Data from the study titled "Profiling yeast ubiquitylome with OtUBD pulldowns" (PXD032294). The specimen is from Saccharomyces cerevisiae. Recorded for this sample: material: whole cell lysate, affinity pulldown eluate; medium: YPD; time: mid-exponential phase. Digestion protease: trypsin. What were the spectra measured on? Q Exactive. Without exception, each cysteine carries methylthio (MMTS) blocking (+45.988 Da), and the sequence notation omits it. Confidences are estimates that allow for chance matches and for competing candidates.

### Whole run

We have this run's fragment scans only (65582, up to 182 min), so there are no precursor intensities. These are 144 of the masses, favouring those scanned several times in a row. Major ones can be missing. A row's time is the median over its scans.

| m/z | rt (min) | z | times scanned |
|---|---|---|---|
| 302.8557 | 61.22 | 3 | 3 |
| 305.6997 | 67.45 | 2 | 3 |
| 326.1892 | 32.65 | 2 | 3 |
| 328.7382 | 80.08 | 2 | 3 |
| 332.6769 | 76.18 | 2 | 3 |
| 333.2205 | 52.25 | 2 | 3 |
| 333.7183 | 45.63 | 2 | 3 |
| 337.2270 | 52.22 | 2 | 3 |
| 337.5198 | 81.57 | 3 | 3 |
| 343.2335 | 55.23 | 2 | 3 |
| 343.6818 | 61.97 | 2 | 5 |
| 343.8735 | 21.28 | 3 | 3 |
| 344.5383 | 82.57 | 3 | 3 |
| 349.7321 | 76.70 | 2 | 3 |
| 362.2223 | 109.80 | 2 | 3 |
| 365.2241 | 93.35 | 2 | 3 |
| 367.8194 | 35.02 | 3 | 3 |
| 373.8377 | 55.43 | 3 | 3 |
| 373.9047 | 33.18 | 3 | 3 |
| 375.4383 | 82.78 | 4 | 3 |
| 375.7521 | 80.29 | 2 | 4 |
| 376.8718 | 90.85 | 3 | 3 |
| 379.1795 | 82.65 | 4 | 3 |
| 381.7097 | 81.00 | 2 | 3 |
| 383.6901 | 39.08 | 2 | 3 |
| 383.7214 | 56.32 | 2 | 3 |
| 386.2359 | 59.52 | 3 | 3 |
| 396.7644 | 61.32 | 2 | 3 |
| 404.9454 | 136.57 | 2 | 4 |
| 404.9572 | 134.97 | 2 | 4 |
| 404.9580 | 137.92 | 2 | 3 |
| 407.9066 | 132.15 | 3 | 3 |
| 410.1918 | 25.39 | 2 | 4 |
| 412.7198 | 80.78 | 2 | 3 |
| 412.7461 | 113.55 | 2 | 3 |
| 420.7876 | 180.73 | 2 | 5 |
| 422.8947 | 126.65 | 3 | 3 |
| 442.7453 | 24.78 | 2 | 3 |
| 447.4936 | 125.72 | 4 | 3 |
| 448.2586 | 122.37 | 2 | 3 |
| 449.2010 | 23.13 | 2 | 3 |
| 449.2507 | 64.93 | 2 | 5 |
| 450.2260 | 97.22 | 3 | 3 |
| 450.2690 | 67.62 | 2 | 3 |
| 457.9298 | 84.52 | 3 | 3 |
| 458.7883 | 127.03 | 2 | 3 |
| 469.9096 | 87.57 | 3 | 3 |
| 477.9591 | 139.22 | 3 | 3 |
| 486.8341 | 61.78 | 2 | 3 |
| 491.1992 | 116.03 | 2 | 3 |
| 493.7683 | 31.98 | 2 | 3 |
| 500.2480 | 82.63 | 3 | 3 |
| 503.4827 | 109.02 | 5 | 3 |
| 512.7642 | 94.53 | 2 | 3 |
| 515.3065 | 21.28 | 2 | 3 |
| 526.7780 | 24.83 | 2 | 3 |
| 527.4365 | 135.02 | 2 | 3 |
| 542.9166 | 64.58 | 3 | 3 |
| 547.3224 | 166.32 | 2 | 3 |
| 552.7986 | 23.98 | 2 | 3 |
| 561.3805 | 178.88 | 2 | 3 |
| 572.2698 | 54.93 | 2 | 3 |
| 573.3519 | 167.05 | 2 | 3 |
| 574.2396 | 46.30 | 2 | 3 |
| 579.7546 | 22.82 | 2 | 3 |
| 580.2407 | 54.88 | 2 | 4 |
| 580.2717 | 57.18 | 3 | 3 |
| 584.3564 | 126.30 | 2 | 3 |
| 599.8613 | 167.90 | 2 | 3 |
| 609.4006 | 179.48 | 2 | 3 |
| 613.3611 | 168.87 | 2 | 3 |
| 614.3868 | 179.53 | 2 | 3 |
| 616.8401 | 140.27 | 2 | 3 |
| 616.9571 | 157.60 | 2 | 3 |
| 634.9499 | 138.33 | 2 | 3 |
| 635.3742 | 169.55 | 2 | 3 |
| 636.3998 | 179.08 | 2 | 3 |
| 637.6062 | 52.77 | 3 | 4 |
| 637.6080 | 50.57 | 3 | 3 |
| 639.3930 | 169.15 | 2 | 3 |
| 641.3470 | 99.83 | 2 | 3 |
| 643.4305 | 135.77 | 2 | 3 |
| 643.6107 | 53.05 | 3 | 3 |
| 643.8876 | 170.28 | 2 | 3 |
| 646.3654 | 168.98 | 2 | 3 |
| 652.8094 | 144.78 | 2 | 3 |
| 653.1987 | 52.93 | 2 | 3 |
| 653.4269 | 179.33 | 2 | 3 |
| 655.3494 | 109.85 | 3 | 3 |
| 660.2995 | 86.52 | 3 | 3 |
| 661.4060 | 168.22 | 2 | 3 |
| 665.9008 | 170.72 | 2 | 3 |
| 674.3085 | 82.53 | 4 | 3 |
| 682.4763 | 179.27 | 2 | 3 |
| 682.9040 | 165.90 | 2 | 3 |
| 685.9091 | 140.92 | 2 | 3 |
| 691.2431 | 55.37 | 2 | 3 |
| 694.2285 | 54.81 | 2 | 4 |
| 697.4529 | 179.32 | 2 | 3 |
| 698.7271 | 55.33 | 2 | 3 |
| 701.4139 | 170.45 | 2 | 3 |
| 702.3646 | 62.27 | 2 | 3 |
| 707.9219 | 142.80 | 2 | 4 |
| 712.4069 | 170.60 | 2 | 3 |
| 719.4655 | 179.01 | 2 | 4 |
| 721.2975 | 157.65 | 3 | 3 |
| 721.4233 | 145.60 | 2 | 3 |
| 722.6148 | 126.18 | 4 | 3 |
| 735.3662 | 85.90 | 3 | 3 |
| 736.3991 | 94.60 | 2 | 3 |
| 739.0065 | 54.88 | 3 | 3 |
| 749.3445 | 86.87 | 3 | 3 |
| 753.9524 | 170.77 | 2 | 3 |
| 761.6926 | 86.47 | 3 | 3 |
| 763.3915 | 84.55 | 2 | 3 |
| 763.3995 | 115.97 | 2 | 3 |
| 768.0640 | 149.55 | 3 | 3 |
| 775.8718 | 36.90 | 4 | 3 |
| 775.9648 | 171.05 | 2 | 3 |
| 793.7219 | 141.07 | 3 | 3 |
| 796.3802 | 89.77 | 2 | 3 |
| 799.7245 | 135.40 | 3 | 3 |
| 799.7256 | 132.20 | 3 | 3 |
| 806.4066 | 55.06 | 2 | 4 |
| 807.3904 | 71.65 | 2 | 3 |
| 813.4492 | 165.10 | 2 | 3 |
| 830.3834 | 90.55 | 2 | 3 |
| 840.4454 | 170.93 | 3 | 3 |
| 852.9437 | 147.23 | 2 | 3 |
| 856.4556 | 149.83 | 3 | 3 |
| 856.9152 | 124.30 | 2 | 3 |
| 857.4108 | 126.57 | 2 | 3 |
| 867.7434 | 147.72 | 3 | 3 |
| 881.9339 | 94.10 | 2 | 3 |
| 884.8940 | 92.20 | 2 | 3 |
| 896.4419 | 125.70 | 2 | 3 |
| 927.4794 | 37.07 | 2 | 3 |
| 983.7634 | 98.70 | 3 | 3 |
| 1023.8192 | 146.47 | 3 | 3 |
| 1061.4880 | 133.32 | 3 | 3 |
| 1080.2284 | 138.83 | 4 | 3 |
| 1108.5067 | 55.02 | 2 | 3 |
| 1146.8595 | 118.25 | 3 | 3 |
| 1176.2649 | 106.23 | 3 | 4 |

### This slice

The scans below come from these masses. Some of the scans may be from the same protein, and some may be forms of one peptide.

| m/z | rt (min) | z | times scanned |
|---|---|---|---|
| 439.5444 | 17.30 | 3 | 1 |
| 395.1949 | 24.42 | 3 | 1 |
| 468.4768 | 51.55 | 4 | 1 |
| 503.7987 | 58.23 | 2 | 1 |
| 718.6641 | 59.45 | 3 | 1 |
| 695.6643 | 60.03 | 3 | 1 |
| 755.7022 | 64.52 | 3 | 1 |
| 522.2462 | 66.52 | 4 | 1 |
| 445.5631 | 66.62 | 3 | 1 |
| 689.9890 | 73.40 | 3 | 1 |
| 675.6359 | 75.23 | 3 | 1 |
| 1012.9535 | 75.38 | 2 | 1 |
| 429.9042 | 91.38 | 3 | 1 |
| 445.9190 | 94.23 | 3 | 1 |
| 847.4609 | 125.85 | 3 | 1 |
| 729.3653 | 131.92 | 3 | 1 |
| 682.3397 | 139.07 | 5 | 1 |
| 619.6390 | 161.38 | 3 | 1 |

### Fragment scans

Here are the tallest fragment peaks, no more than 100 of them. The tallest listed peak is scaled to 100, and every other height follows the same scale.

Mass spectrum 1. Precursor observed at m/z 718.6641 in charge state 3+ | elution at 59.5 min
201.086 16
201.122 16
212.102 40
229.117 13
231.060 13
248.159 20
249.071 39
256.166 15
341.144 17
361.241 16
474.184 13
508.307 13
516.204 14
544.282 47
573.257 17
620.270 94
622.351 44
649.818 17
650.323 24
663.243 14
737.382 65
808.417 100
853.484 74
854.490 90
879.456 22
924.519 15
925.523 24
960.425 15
Peak labels: {"248.159": "y2 +TK", "361.241": "y3 +L", "508.307": "y4 +F", "622.351": "y5 +N", "737.382": "y6 +N(deam)", "808.417": "y7 +A", "879.456": "y8 +A", "620.270": "b6", "212.102": "internal PN", "341.144": "internal PNE"}
Proposed peptide: KM(ox)DASAPNESNNAAN(deam)NFLTK
Match confidence: 0.85
Could also be: none close

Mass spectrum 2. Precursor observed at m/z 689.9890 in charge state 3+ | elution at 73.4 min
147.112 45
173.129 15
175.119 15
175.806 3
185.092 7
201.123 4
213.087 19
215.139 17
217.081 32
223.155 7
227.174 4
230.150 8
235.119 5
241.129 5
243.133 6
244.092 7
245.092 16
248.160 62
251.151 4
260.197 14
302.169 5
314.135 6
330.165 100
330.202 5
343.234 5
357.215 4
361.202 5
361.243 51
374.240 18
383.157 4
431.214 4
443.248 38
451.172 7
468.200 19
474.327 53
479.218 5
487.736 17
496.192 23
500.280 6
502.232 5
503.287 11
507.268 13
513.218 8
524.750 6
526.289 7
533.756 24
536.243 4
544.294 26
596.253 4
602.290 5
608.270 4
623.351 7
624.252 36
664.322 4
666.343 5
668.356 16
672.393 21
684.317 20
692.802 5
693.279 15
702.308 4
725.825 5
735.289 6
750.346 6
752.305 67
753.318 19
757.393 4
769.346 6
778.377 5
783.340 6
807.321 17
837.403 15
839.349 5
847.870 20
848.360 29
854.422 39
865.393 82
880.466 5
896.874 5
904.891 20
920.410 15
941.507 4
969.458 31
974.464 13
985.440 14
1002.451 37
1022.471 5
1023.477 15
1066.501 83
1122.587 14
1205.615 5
Peak labels: {"147.112": "y1 +K", "260.197": "y2 +I", "374.240": "y3 +N", "503.287": "y4 +E", "666.343": "y5 +Y", "854.422": "y7 +TS", "969.458": "y8 +D", "1066.501": "y9 +P", "533.756": "y9^2+", "602.290": "y10^2+ +H", "778.377": "y13^2+ +Q(-nh3)QL", "513.218": "b4", "624.252": "b5 +Q(-nh3)", "752.305": "b6 +Q", "865.393": "b7 +L", "1002.451": "b8 +H", "783.340": "b13^2+", "847.870": "b14^2+ +E", "904.891": "b15^2+ +N", "357.215": "y3-NH3", "837.403": "y7-NH3", "524.750": "y9-H2O^2+", "245.092": "b2-NH3", "496.192": "b4-NH3", "735.289": "b6-NH3", "848.360": "b7-NH3", "985.440": "b8-NH3", "692.802": "b12-H2O^2+", "839.349": "b14-NH3^2+", "596.253": "a5", "974.464": "a8", "684.317": "parent-NH3^3+", "185.092": "internal PD-CO", "213.087": "internal PD", "217.081": "internal DT", "223.155": "internal LH-CO", "235.119": "internal HP", "244.092": "internal EN", "251.151": "internal LH", "314.135": "internal PDT"}
Proposed peptide: FNNHQ(-nh3)QLHPDTSYENIK
Match confidence: 0.45
Could also be: FN(-nh3)NHQQLHPDTSYENIK [0.20]; FNN(-nh3)HQQLHPDTSYENIK [0.05]; FNNHQQ(-nh3)LHPDTSYENIK [0.05]
The site of the modification is ambiguous.

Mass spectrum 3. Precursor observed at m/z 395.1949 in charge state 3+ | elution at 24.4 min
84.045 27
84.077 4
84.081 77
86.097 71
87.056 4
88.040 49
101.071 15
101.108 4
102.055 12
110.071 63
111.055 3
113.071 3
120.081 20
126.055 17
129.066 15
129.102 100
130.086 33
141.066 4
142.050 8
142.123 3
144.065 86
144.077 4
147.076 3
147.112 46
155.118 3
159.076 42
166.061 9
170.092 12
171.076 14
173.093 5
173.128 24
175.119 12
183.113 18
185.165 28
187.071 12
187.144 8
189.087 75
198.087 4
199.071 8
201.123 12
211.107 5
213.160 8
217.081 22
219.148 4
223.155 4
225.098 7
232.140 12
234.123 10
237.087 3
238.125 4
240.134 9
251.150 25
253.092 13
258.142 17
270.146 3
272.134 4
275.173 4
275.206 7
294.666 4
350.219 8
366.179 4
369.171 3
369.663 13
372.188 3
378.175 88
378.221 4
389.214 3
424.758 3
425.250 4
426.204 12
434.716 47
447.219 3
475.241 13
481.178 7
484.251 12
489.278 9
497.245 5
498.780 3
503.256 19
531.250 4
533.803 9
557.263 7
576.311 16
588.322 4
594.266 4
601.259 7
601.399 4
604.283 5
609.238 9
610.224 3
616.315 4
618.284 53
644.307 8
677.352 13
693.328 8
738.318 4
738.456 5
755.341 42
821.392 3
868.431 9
Peak labels: {"147.112": "y1 +K", "275.173": "y2 +Q", "389.214": "y3 +N", "503.256": "y4 +N", "618.284": "y5 +D", "755.341": "y6 +H", "378.175": "y6^2+", "868.431": "y7 +L", "434.716": "y7^2+", "484.251": "y8^2+ +V", "217.081": "b2 +DT", "129.102": "y1-H2O", "130.086": "y1-NH3", "258.142": "y2-NH3", "372.188": "y3-NH3", "601.259": "y5-NH3", "738.318": "y6-NH3", "369.171": "y6-H2O^2+", "369.663": "y6-NH3^2+", "426.204": "y7-NH3^2+", "475.241": "y8-H2O^2+", "199.071": "b2-H2O", "88.040": "a1", "189.087": "a2", "173.128": "internal TV-CO", "183.113": "internal TV-H2O", "185.165": "internal VL-CO", "201.123": "internal TV", "213.160": "internal VL", "223.155": "internal LH-CO", "225.098": "internal HD-CO", "251.150": "internal LH", "253.092": "internal HD", "350.219": "internal VLH", "366.179": "internal LHD", "481.178": "internal HDNN", "84.045": "imm(Q-NH3)", "84.081": "imm(K-NH3)", "86.097": "imm(L/I)", "87.056": "imm(N)", "101.071": "imm(Q)", "101.108": "imm(K)", "110.071": "imm(H)"}
Proposed peptide: DTVLHDNNQK
Match confidence: 0.99
Could also be: none close

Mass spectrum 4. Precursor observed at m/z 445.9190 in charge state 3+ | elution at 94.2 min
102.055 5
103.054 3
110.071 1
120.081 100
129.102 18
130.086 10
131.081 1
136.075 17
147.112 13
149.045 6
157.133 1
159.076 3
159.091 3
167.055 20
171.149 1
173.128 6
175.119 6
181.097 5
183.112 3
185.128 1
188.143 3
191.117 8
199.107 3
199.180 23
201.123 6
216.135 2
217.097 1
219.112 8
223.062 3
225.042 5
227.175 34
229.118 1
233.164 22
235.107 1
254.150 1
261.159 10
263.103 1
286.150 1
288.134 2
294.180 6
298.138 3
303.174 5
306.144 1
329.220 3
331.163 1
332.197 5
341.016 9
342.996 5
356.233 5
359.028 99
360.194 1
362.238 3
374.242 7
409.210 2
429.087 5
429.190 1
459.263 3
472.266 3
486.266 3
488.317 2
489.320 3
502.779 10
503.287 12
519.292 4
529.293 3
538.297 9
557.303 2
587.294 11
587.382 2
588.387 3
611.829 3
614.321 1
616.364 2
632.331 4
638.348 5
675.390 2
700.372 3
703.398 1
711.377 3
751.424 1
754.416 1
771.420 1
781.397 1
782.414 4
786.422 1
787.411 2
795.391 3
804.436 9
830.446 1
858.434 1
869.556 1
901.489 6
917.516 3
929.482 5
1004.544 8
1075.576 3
Peak labels: {"147.112": "y1 +K", "294.180": "y2 +F", "183.112": "y3^2+ +A", "519.292": "y5 +PG", "675.390": "y6 +R", "804.436": "y7 +E", "917.516": "y8 +I", "459.263": "y8^2+", "1004.544": "y9 +S", "502.779": "y9^2+", "1075.576": "y10 +A", "538.297": "y10^2+", "611.829": "y11^2+ +F", "261.159": "b2 +LF", "332.197": "b3 +A", "486.266": "b9^2+", "129.102": "y1-H2O", "130.086": "y1-NH3", "786.422": "y7-H2O", "787.411": "y7-NH3", "529.293": "y10-H2O^2+", "233.164": "a2", "288.134": "internal FAS-H2O", "306.144": "internal FAS", "102.055": "imm(E)", "120.081": "imm(F)"}
Proposed peptide: LFASIERPGAFK
Match confidence: 0.99
Could also be: none close

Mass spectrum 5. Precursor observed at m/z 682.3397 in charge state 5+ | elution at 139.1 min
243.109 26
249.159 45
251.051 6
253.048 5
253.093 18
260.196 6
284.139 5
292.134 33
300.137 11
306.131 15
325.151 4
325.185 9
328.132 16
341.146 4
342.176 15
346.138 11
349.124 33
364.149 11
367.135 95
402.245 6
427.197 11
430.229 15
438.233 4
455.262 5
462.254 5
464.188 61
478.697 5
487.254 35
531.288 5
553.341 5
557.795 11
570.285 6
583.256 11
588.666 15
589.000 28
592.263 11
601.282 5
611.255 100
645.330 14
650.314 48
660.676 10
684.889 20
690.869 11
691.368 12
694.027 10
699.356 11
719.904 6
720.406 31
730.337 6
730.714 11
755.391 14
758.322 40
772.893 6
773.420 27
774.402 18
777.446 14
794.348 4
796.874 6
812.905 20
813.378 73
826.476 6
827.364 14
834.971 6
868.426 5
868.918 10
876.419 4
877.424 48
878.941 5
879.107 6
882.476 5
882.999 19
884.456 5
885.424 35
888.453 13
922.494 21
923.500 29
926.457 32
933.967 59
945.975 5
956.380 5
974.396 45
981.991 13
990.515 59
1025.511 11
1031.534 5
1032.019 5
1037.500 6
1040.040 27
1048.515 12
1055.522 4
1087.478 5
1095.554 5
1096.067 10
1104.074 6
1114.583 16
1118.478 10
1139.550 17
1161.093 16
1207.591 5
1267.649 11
Peak labels: {"402.245": "y3 +LNR", "531.288": "y4 +E", "645.330": "y5 +N", "773.420": "y6 +K", "888.453": "y7 +D", "1025.511": "y8 +H", "1139.550": "y9 +N", "570.285": "y9^2+", "1267.649": "y10 +K", "690.869": "y11^2+ +L", "755.391": "y12^2+ +E", "812.905": "y13^2+ +D", "877.424": "y14^2+ +E", "933.967": "y15^2+ +I", "990.515": "y16^2+ +L", "660.676": "y16^3+", "1040.040": "y17^2+ +V", "1104.074": "y18^2+ +Q", "1161.093": "y19^2+ +N", "774.402": "y19^3+", "253.093": "b2 +HD", "367.135": "b3 +N", "464.188": "b4 +P", "611.255": "b5 +F", "306.131": "b5^2+", "758.322": "b6 +F", "974.396": "b8 +TD", "1087.478": "b9 +L", "868.426": "y14-H2O^2+", "868.918": "y14-NH3^2+", "981.991": "y16-NH3^2+", "1031.534": "y17-NH3^2+", "1095.554": "y18-NH3^2+", "349.124": "b3-H2O", "956.380": "b8-H2O", "478.697": "b8-H2O^2+", "592.263": "b10-H2O^2+", "243.109": "internal NQ", "342.176": "internal NQV", "346.138": "internal FTD-H2O", "364.149": "internal FTD", "455.262": "internal LNQV", "691.368": "y11^2+ isotope"}
Proposed peptide: HDNPFFTDLNQVLIEDELKNHDKNELNR
Match confidence: 0.99
Could also be: none close

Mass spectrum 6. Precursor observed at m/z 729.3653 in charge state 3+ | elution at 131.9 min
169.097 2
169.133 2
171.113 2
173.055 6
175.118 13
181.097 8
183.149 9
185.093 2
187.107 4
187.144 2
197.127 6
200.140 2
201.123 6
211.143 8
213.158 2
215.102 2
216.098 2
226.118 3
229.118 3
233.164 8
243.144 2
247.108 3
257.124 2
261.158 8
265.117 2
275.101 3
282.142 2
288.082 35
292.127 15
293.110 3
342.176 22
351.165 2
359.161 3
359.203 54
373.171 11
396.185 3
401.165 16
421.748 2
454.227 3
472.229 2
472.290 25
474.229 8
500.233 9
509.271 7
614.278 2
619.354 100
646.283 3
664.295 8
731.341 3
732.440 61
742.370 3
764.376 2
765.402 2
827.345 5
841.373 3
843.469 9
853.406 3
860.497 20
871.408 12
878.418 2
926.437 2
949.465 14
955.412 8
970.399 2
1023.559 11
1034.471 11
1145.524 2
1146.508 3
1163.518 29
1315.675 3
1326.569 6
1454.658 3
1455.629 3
Peak labels: {"175.118": "y1 +R", "359.203": "y3 +PS", "472.290": "y4 +I", "619.354": "y5 +F", "732.440": "y6 +I", "860.497": "y7 +Q", "1023.559": "y8 +Y", "1315.675": "y10 +YE", "173.055": "b2 +N(deam)G", "288.082": "b3 +D", "401.165": "b4 +L", "500.233": "b5 +V", "614.278": "b6 +N", "742.370": "b7 +K", "871.408": "b8 +E", "1034.471": "b9 +Y", "1163.518": "b10 +E", "1326.569": "b11 +Y", "342.176": "y3-NH3", "843.469": "y7-NH3", "421.748": "y7-H2O^2+", "853.406": "b8-H2O", "373.171": "a4", "183.149": "internal IP-CO", "185.093": "internal PS", "201.123": "internal DL-CO", "211.143": "internal IP", "213.158": "internal LV", "229.118": "internal DL", "233.164": "internal IF-CO", "243.144": "internal NK", "261.158": "internal IF", "265.117": "internal EY-CO", "275.101": "internal EY-H2O", "292.127": "internal YQ", "293.110": "internal EY"}
Proposed peptide: N(deam)GDLVNKEYEYQIFIPSR
Match confidence: 0.99
Could also be: none close

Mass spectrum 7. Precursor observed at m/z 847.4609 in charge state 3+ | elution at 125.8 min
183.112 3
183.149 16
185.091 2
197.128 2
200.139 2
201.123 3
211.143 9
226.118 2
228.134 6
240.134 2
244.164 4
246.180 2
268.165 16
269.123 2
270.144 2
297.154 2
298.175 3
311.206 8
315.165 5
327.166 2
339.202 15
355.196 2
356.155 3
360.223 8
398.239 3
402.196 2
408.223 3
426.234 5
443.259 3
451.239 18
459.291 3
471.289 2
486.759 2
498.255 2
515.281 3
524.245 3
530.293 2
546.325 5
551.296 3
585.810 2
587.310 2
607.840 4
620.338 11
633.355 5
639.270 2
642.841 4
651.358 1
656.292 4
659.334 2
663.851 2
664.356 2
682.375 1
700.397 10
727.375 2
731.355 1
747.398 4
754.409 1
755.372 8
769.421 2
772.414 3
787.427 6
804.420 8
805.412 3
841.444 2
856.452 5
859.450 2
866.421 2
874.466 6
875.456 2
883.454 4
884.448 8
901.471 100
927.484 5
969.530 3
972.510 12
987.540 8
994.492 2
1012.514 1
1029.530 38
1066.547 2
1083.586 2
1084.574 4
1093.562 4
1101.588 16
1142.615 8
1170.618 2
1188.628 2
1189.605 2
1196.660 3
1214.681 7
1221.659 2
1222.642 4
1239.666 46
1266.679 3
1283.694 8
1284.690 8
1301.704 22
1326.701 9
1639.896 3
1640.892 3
Peak labels: {"246.180": "y2 +VK", "360.223": "y3 +N", "459.291": "y4 +V", "546.325": "y5 +S", "633.355": "y6 +S", "747.398": "y7 +N", "804.420": "y8 +G", "901.471": "y9 +P", "451.239": "y9^2+", "972.510": "y10 +A", "486.759": "y10^2+", "1029.530": "y11 +G", "1142.615": "y12 +L", "1239.666": "y13 +P", "620.338": "y13^2+", "1326.701": "y14 +S", "663.851": "y14^2+", "443.259": "b4", "530.293": "b5 +S", "587.310": "b6 +G", "700.397": "b7 +L", "787.427": "b8 +S", "874.466": "b9 +S", "987.540": "b10 +L", "1101.588": "b11 +N", "551.296": "b11^2+", "1214.681": "b12 +L", "607.840": "b12^2+", "1301.704": "b13 +S", "651.358": "b13^2+", "1639.896": "b17", "883.454": "y9-H2O", "884.448": "y9-NH3", "1221.659": "y13-H2O", "1222.642": "y13-NH3", "226.118": "b2-NH3", "426.234": "b4-NH3", "769.421": "b8-H2O", "856.452": "b9-H2O", "969.530": "b10-H2O", "1083.586": "b11-H2O", "1196.660": "b12-H2O", "1283.694": "b13-H2O", "642.841": "b13-NH3^2+", "1188.628": "b25-H2O^2+", "183.112": "internal SI-H2O", "183.149": "internal PL-CO", "185.091": "internal SP", "200.139": "internal LN-CO", "201.123": "internal SI", "211.143": "internal PL", "228.134": "internal LN", "268.165": "internal PLG", "269.123": "internal PGN", "297.154": "internal NSI-H2O", "298.175": "internal LSP", "315.165": "internal NSI", "339.202": "internal PLGA", "355.196": "internal SPLG", "356.155": "internal PGNS", "402.196": "internal NSIS", "664.356": "y14^2+ isotope", "1284.690": "b13-H2O isotope", "1640.892": "b17 isotope"}
Proposed peptide: KNSISGLSSLNLSPLGAPGNSSVNVK
Match confidence: 0.99
Could also be: none close

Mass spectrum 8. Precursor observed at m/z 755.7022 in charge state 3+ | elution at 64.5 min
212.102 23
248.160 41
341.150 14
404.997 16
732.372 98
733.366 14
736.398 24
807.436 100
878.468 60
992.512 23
Peak labels: {"248.160": "y2 +TK", "736.398": "y6", "807.436": "y7 +A", "878.468": "y8 +A", "992.512": "y9 +N", "732.372": "b7", "212.102": "internal PN"}
Proposed peptide: KKMDASAPNESNNAANNFLTK
Match confidence: 0.90
Could also be: none close

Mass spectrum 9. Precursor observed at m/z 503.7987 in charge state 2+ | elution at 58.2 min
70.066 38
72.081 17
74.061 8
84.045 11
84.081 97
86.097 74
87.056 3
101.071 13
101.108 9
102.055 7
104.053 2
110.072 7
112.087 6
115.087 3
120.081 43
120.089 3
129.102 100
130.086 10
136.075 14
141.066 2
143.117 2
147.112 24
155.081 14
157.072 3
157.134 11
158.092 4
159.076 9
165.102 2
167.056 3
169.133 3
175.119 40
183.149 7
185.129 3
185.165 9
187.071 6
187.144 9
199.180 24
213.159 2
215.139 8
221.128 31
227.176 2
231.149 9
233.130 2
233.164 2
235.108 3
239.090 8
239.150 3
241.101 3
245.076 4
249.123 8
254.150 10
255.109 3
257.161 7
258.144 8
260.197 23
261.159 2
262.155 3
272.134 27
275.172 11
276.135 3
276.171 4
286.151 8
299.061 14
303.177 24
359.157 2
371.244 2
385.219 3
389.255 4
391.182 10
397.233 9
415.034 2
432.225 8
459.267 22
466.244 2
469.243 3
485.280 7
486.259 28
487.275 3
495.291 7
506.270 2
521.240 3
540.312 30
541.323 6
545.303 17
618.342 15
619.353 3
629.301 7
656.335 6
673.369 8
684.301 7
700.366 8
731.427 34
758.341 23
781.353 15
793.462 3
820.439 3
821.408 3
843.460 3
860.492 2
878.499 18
Peak labels: {"147.112": "y1 +K", "275.172": "y2 +Q", "618.342": "y5 +LTE", "731.427": "y6 +L", "878.499": "y7 +F", "276.171": "b2 +KF", "389.255": "b3 +L", "860.492": "b7", "129.102": "y1-H2O", "130.086": "y1-NH3", "257.161": "y2-H2O", "258.144": "y2-NH3", "371.244": "b3-H2O", "843.460": "b7-NH3", "101.108": "a1", "495.291": "parent-NH3^2+", "359.157": "internal TEQ", "74.061": "imm(T)", "84.045": "imm(E-H2O)", "84.081": "imm(K-NH3)", "86.097": "imm(L/I)", "101.071": "imm(Q)", "102.055": "imm(E)", "120.081": "imm(F)"}
Proposed peptide: KFLLTEQK
Match confidence: 0.98
Could also be: none close

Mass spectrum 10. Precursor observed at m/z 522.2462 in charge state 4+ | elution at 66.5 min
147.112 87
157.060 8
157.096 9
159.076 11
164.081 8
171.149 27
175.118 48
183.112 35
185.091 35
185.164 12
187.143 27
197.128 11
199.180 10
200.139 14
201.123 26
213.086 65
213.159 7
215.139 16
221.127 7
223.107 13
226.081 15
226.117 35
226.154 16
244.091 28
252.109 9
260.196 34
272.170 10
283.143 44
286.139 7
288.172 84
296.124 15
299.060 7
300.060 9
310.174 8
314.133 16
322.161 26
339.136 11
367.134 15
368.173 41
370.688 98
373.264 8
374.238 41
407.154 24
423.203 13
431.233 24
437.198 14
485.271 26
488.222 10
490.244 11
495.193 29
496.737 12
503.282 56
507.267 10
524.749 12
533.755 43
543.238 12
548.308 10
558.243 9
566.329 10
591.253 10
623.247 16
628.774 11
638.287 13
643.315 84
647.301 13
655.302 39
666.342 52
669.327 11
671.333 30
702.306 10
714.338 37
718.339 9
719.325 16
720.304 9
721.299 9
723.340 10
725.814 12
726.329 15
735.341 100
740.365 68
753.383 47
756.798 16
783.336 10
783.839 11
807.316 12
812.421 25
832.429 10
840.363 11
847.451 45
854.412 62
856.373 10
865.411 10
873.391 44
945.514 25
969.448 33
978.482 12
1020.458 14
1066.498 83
Peak labels: {"147.112": "y1 +K", "260.196": "y2 +I", "374.238": "y3 +N", "503.282": "y4 +E", "666.342": "y5 +Y", "753.383": "y6 +S", "854.412": "y7 +T", "969.448": "y8 +D", "1066.498": "y9 +P", "533.755": "y9^2+", "1020.458": "b8", "485.271": "y4-H2O", "524.749": "y9-H2O^2+", "714.338": "y12-NH3^2+", "702.306": "b12-NH3^2+", "783.336": "b13-H2O^2+", "783.839": "b13-NH3^2+", "296.124": "internal PDT-H2O", "314.133": "internal PDT", "367.134": "internal N(deam)NH", "407.154": "internal YEN", "495.193": "internal N(deam)NHQ", "507.267": "internal HQQL"}
Proposed peptide: FN(deam)NHQQLHPDTSYENIK
Match confidence: 0.35
Could also be: FNN(deam)HQQLHPDTSYENIK [0.30]; FNNHQQ(deam)LHPDTSYENIK [0.20]; FNNHQ(deam)QLHPDTSYENIK [0.10]
The site of the modification is ambiguous.

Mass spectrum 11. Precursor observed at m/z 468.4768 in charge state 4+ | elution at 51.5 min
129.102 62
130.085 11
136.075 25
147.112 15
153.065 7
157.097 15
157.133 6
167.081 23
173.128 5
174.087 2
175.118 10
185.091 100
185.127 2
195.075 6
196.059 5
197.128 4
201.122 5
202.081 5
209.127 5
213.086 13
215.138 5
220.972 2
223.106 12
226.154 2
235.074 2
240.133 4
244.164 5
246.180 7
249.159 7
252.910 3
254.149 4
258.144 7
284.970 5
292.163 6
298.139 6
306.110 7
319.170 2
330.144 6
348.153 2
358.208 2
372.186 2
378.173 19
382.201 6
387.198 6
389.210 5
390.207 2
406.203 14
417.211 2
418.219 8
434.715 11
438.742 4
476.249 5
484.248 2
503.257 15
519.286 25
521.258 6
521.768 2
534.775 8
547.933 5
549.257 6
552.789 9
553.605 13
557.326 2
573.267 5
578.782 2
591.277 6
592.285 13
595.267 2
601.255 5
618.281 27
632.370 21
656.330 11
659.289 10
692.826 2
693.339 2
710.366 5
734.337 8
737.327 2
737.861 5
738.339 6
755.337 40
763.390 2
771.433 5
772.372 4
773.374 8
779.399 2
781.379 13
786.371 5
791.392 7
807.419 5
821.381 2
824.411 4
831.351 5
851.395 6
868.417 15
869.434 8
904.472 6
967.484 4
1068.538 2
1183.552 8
Compared with scan 3, the neutral mass is about 687.32 Da heavier. The peaks in common include scan 3's y3, y4, y5, y6, y6^2+, y7, y7^2+ and y8^2+.
Peak labels: {"147.112": "y1 +K", "389.210": "y3 +NQ", "503.257": "y4 +N", "618.281": "y5 +D", "755.337": "y6 +H", "378.173": "y6^2+", "868.417": "y7 +L", "434.715": "y7^2+", "967.484": "y8 +V", "484.248": "y8^2+", "1068.538": "y9 +T", "534.775": "y9^2+", "1183.552": "y10 +D", "592.285": "y10^2+", "656.330": "y11^2+ +K", "737.861": "y12^2+ +Y", "781.379": "y13^2+ +S", "521.258": "y13^3+", "553.605": "y14^3+ +P", "213.086": "b2 +DP", "129.102": "y1-H2O", "130.085": "y1-NH3", "258.144": "y2-NH3", "372.186": "y3-NH3", "601.255": "y5-NH3", "737.327": "y6-H2O", "851.395": "y7-NH3", "772.372": "y13-H2O^2+", "821.381": "y14-NH3^2+", "869.434": "y15-H2O^2+", "195.075": "b2-H2O", "185.091": "a2", "173.128": "internal TV-CO", "201.122": "internal TV", "292.163": "internal YK", "330.144": "internal PSY-H2O", "348.153": "internal PSY", "476.249": "internal PSYK", "591.277": "internal PSYKD", "136.075": "imm(Y)"}
Proposed peptide: DPPSYKDTVLHDNNQK
Match confidence: 0.99
Could also be: none close

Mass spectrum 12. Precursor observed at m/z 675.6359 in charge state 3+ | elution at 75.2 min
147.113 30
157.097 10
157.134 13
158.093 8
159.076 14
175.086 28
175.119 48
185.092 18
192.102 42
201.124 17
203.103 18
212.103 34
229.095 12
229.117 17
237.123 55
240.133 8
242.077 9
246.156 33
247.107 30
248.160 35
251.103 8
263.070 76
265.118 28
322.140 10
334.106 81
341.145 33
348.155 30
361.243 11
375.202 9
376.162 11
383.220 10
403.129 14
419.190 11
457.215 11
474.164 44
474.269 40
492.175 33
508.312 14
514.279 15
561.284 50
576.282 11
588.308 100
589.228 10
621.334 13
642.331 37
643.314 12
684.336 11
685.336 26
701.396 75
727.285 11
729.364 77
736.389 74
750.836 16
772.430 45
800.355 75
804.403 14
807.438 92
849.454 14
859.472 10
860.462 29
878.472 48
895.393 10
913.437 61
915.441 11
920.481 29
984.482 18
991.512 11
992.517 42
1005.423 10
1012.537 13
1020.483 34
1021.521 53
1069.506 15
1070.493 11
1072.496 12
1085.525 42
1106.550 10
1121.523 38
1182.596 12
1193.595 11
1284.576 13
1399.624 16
Compared with scan 1, the neutral mass is about 129.08 Da lighter. The peaks in common include that scan's y2, y3 and y4.
Peak labels: {"147.113": "y1 +K", "248.160": "y2 +T", "361.243": "y3 +L", "508.312": "y4 +F", "736.389": "y6 +NN", "807.438": "y7 +A", "878.472": "y8 +A", "992.517": "y9 +N", "1106.550": "y10 +N", "1193.595": "y11 +S", "263.070": "b2 +M(ox)D", "334.106": "b3 +A", "492.175": "b5 +SA", "589.228": "b6 +P", "860.462": "y8-H2O", "403.129": "b4-H2O", "474.164": "b5-H2O", "341.145": "internal PNE", "375.202": "internal NFL", "376.162": "internal NNF"}
Proposed peptide: M(ox)DASAPNESNNAANNFLTK
Match confidence: 0.99
Could also be: none close

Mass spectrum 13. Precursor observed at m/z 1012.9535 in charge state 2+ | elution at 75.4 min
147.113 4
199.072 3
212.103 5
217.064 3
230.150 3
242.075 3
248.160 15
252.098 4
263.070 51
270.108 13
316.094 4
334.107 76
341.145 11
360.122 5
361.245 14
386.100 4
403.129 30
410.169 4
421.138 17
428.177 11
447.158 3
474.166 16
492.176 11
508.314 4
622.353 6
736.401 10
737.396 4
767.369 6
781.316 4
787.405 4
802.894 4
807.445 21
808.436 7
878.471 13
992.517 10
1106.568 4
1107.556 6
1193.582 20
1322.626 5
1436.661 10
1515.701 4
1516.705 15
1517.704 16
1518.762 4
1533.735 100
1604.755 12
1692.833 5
The same neutral mass as scan 12, at another charge and at about the same time. Recurring here: that scan's y3, y4, y6, y7, y8, y9, y10 and y11.
Peak labels: {"147.113": "y1 +K", "248.160": "y2 +T", "361.245": "y3 +L", "508.314": "y4 +F", "622.353": "y5 +N", "736.401": "y6 +N", "807.445": "y7 +A", "878.471": "y8 +A", "992.517": "y9 +N", "1106.568": "y10 +N", "1193.582": "y11 +S", "1322.626": "y12 +E", "1436.661": "y13 +N", "1533.735": "y14 +P", "767.369": "y14^2+", "1604.755": "y15 +A", "802.894": "y15^2+", "263.070": "b2 +M(ox)D", "334.107": "b3 +A", "421.138": "b4 +S", "492.176": "b5 +A", "230.150": "y2-H2O", "1515.701": "y14-H2O", "1516.705": "y14-NH3", "199.072": "b2-CH4SO", "270.108": "b3-CH4SO", "316.094": "b3-H2O", "403.129": "b4-H2O", "428.177": "b5-CH4SO", "474.166": "b5-H2O", "212.103": "internal PN", "341.145": "internal PNE", "1517.704": "y14-NH3 isotope"}
Proposed peptide: M(ox)DASAPNESNNAANNFLTK
Match confidence: 0.99
Could also be: none close

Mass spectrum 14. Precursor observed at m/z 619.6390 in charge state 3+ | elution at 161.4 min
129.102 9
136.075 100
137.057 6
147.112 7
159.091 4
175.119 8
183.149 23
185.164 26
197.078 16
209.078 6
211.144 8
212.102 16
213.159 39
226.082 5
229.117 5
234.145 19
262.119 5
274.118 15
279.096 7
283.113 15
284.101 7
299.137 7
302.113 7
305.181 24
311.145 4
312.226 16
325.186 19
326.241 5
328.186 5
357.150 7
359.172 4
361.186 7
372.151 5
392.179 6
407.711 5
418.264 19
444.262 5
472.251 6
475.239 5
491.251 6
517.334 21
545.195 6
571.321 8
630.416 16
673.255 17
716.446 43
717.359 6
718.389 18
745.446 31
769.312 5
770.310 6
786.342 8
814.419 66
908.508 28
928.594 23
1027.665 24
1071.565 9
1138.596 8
Peak labels: {"147.112": "y1 +K", "234.145": "y2 +S", "305.181": "y3 +A", "418.264": "y4 +I", "517.334": "y5 +V", "630.416": "y6 +I", "745.446": "y7 +D", "908.508": "y8 +Y", "1071.565": "y9 +Y", "302.113": "b2 +DW", "545.195": "b4 +EN", "673.255": "b5 +Q", "786.342": "b6 +L", "129.102": "y1-H2O", "284.101": "b2-H2O", "769.312": "b6-NH3", "274.118": "a2", "185.164": "internal IV-CO", "213.159": "internal IV", "229.117": "internal DI", "279.096": "internal YD", "326.241": "internal IVI", "328.186": "internal DIV", "372.151": "internal ENQ", "392.179": "internal YDI", "491.251": "internal YDIV", "136.075": "imm(Y)", "159.091": "imm(W)"}
Proposed peptide: DWENQLYYDIVIASK
Match confidence: 0.99
Could also be: none close

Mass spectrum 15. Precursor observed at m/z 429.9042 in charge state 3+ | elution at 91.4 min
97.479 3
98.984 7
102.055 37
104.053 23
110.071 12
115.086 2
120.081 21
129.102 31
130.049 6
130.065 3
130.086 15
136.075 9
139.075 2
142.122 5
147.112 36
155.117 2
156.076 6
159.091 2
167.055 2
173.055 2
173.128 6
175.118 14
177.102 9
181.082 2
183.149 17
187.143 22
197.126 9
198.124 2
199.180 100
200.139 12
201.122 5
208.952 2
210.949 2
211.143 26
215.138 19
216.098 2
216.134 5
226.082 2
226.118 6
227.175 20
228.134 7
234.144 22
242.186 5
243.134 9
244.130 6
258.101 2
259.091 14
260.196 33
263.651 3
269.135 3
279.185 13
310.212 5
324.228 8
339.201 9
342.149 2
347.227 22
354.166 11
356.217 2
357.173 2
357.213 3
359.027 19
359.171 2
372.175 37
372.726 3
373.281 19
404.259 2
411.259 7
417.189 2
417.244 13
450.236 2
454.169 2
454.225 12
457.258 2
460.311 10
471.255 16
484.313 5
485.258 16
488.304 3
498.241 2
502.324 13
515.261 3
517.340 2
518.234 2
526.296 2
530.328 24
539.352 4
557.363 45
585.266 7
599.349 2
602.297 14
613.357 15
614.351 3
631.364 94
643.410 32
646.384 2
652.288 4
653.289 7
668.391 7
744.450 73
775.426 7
Peak labels: {"147.112": "y1 +K", "234.144": "y2 +S", "347.227": "y3 +L", "460.311": "y4 +L", "557.363": "y5 +P", "279.185": "y5^2+", "244.130": "b2 +DK", "357.213": "b3 +L", "471.255": "b4 +N", "602.297": "b5 +M", "129.102": "y1-H2O", "130.086": "y1-NH3", "539.352": "y5-H2O", "668.391": "y6-H2O", "226.118": "b2-H2O", "339.201": "b3-H2O", "454.225": "b4-NH3", "585.266": "b5-NH3", "216.134": "a2", "324.228": "internal PLL", "359.171": "internal LNM", "411.259": "internal PLLS", "102.055": "imm(E)", "104.053": "imm(M)"}
Proposed peptide: DKLNMEPLLSK
Match confidence: 0.99
Could also be: none close

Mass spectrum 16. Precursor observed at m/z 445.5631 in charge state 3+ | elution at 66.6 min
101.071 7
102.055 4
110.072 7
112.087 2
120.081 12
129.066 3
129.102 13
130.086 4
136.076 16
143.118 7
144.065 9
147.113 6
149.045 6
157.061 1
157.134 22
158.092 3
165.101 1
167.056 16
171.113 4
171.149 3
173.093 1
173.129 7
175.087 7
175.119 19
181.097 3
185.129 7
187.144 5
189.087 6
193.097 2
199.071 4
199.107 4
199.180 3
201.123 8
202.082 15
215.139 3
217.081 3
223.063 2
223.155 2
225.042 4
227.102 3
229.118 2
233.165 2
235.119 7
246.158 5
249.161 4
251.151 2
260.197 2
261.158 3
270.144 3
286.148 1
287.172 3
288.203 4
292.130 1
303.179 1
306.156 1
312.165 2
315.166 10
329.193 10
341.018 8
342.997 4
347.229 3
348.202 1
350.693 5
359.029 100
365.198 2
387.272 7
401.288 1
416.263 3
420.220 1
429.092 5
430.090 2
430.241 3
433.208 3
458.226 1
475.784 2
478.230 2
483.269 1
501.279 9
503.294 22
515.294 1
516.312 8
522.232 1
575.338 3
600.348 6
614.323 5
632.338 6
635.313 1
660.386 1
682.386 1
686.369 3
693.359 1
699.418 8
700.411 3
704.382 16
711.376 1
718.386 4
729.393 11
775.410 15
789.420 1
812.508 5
Peak labels: {"175.119": "y1 +R", "303.179": "y2 +Q", "416.263": "y3 +L", "503.294": "y4 +S", "632.338": "y5 +E", "729.393": "y6 +P", "365.198": "y6^2+", "202.082": "b2 +SN", "315.166": "b3 +I", "478.230": "b4 +Y", "158.092": "y1-NH3", "286.148": "y2-NH3", "614.323": "y5-H2O", "711.376": "y6-H2O", "420.220": "y7-H2O^2+", "287.172": "a3", "101.071": "imm(Q)", "102.055": "imm(E)", "112.087": "imm(R-NH3)", "136.076": "imm(Y)"}
Proposed peptide: SNIYQPESLQR
Match confidence: 0.99
Could also be: none close

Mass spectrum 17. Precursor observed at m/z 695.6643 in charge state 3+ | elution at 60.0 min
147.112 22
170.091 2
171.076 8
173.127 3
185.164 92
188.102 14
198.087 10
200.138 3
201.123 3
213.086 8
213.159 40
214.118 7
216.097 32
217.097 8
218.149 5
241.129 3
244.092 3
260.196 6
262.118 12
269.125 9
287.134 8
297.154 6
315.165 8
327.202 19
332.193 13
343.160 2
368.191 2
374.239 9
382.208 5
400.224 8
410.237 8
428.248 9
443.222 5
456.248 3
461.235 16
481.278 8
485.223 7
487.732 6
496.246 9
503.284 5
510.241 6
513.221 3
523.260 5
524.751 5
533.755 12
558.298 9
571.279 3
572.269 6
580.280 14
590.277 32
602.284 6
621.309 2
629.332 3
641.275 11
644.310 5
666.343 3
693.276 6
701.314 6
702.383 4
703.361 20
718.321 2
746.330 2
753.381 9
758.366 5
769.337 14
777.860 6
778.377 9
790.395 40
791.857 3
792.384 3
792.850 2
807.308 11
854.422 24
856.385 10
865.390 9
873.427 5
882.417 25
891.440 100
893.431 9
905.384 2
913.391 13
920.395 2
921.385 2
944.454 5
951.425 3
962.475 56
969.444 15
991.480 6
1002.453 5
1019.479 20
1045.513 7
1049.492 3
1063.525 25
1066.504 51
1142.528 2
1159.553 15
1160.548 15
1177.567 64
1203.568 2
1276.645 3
Peak labels: {"147.112": "y1 +K", "260.196": "y2 +I", "374.239": "y3 +N", "503.284": "y4 +E", "666.343": "y5 +Y", "753.381": "y6 +S", "854.422": "y7 +T", "969.444": "y8 +D", "485.223": "y8^2+", "1066.504": "y9 +P", "533.755": "y9^2+", "1203.568": "y10 +H", "602.284": "y10^2+", "262.118": "b2 +FN", "513.221": "b4 +NH", "641.275": "b5 +Q", "769.337": "b6 +Q", "882.417": "b7 +L", "1019.479": "b8 +H", "510.241": "b8^2+", "791.857": "b13^2+", "856.385": "b14^2+ +E", "913.391": "b15^2+ +N", "368.191": "y6-H2O^2+", "951.425": "y8-H2O", "1049.492": "y9-NH3", "524.751": "y9-H2O^2+", "778.377": "y13-NH3^2+", "865.390": "b7-NH3", "1002.453": "b8-NH3", "701.314": "b12-H2O^2+", "991.480": "a8", "693.276": "internal PDTSYE"}
Proposed peptide: FNNHQQLHPDTSYENIK
Match confidence: 0.99
Could also be: none close

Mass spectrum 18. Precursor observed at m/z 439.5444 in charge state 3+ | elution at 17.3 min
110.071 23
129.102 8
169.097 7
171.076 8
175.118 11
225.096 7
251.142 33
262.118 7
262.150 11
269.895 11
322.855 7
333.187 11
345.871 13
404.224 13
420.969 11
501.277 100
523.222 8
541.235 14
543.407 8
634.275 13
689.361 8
Peak labels: {"175.118": "y1 +R", "333.187": "y3 +SA", "404.224": "y4 +A", "501.277": "y5 +P", "251.142": "y5^2+", "689.361": "y7 +ST", "225.096": "b2 +HS", "541.235": "b5 +TNT", "523.222": "b5-H2O", "262.118": "b5-H2O^2+", "169.097": "internal PA", "110.071": "imm(H)"}
Proposed peptide: HSTNTSSTPASAR
Match confidence: 0.99
Could also be: none close

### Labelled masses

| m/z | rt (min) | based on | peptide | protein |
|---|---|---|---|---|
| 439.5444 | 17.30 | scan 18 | HSTNTSSTPASAR | ALY2 |
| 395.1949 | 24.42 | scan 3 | DTVLHDNNQK | ALY2 |
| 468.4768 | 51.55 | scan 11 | DPPSYKDTVLHDNNQK | ALY2 |
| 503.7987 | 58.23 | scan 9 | KFLLTEQK | ALY2 |
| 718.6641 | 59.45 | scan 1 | KM(ox)DASAPNESNNAAN(deam)NFLTK | ALY2 |
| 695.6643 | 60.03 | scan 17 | FNNHQQLHPDTSYENIK | ALY2 |
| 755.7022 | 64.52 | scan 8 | KKMDASAPNESNNAANNFLTK | ALY2 |
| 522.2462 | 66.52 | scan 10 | FN(deam)NHQQLHPDTSYENIK (site uncertain) | ALY2 |
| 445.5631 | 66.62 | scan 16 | SNIYQPESLQR | ALY2 |
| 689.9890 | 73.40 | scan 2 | FNNHQ(-nh3)QLHPDTSYENIK (only a guess) | ALY2, if the peptide is right |
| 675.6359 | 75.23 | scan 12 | M(ox)DASAPNESNNAANNFLTK | ALY2 |
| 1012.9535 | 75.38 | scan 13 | M(ox)DASAPNESNNAANNFLTK | ALY2 |
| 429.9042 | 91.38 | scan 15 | DKLNMEPLLSK | ALY2 |
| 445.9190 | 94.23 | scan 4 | LFASIERPGAFK | ALY2 |
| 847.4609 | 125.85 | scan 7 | KNSISGLSSLNLSPLGAPGNSSVNVK | ALY2 |
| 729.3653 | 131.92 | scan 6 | N(deam)GDLVNKEYEYQIFIPSR | ALY2 |
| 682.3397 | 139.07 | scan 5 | HDNPFFTDLNQVLIEDELKNHDKNELNR | ALY2 |
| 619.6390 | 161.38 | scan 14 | DWENQLYYDIVIASK | ALY2 |

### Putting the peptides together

- Scans 1, 3, 4, 5, 6, 7, 8, 9, 10, 11, 12, 13, 14, 15, 16, 17 and 18: 15 peptides of Arrestin-related trafficking adapter 3 (ALY2, P47029). These scans cover residues 124-144, 164-189, 317-328, 359-373, 423-430, 458-492, 632-642, 699-714, 849-889 and 902-912 of its 1046 residues. Scan 2 may belong here too.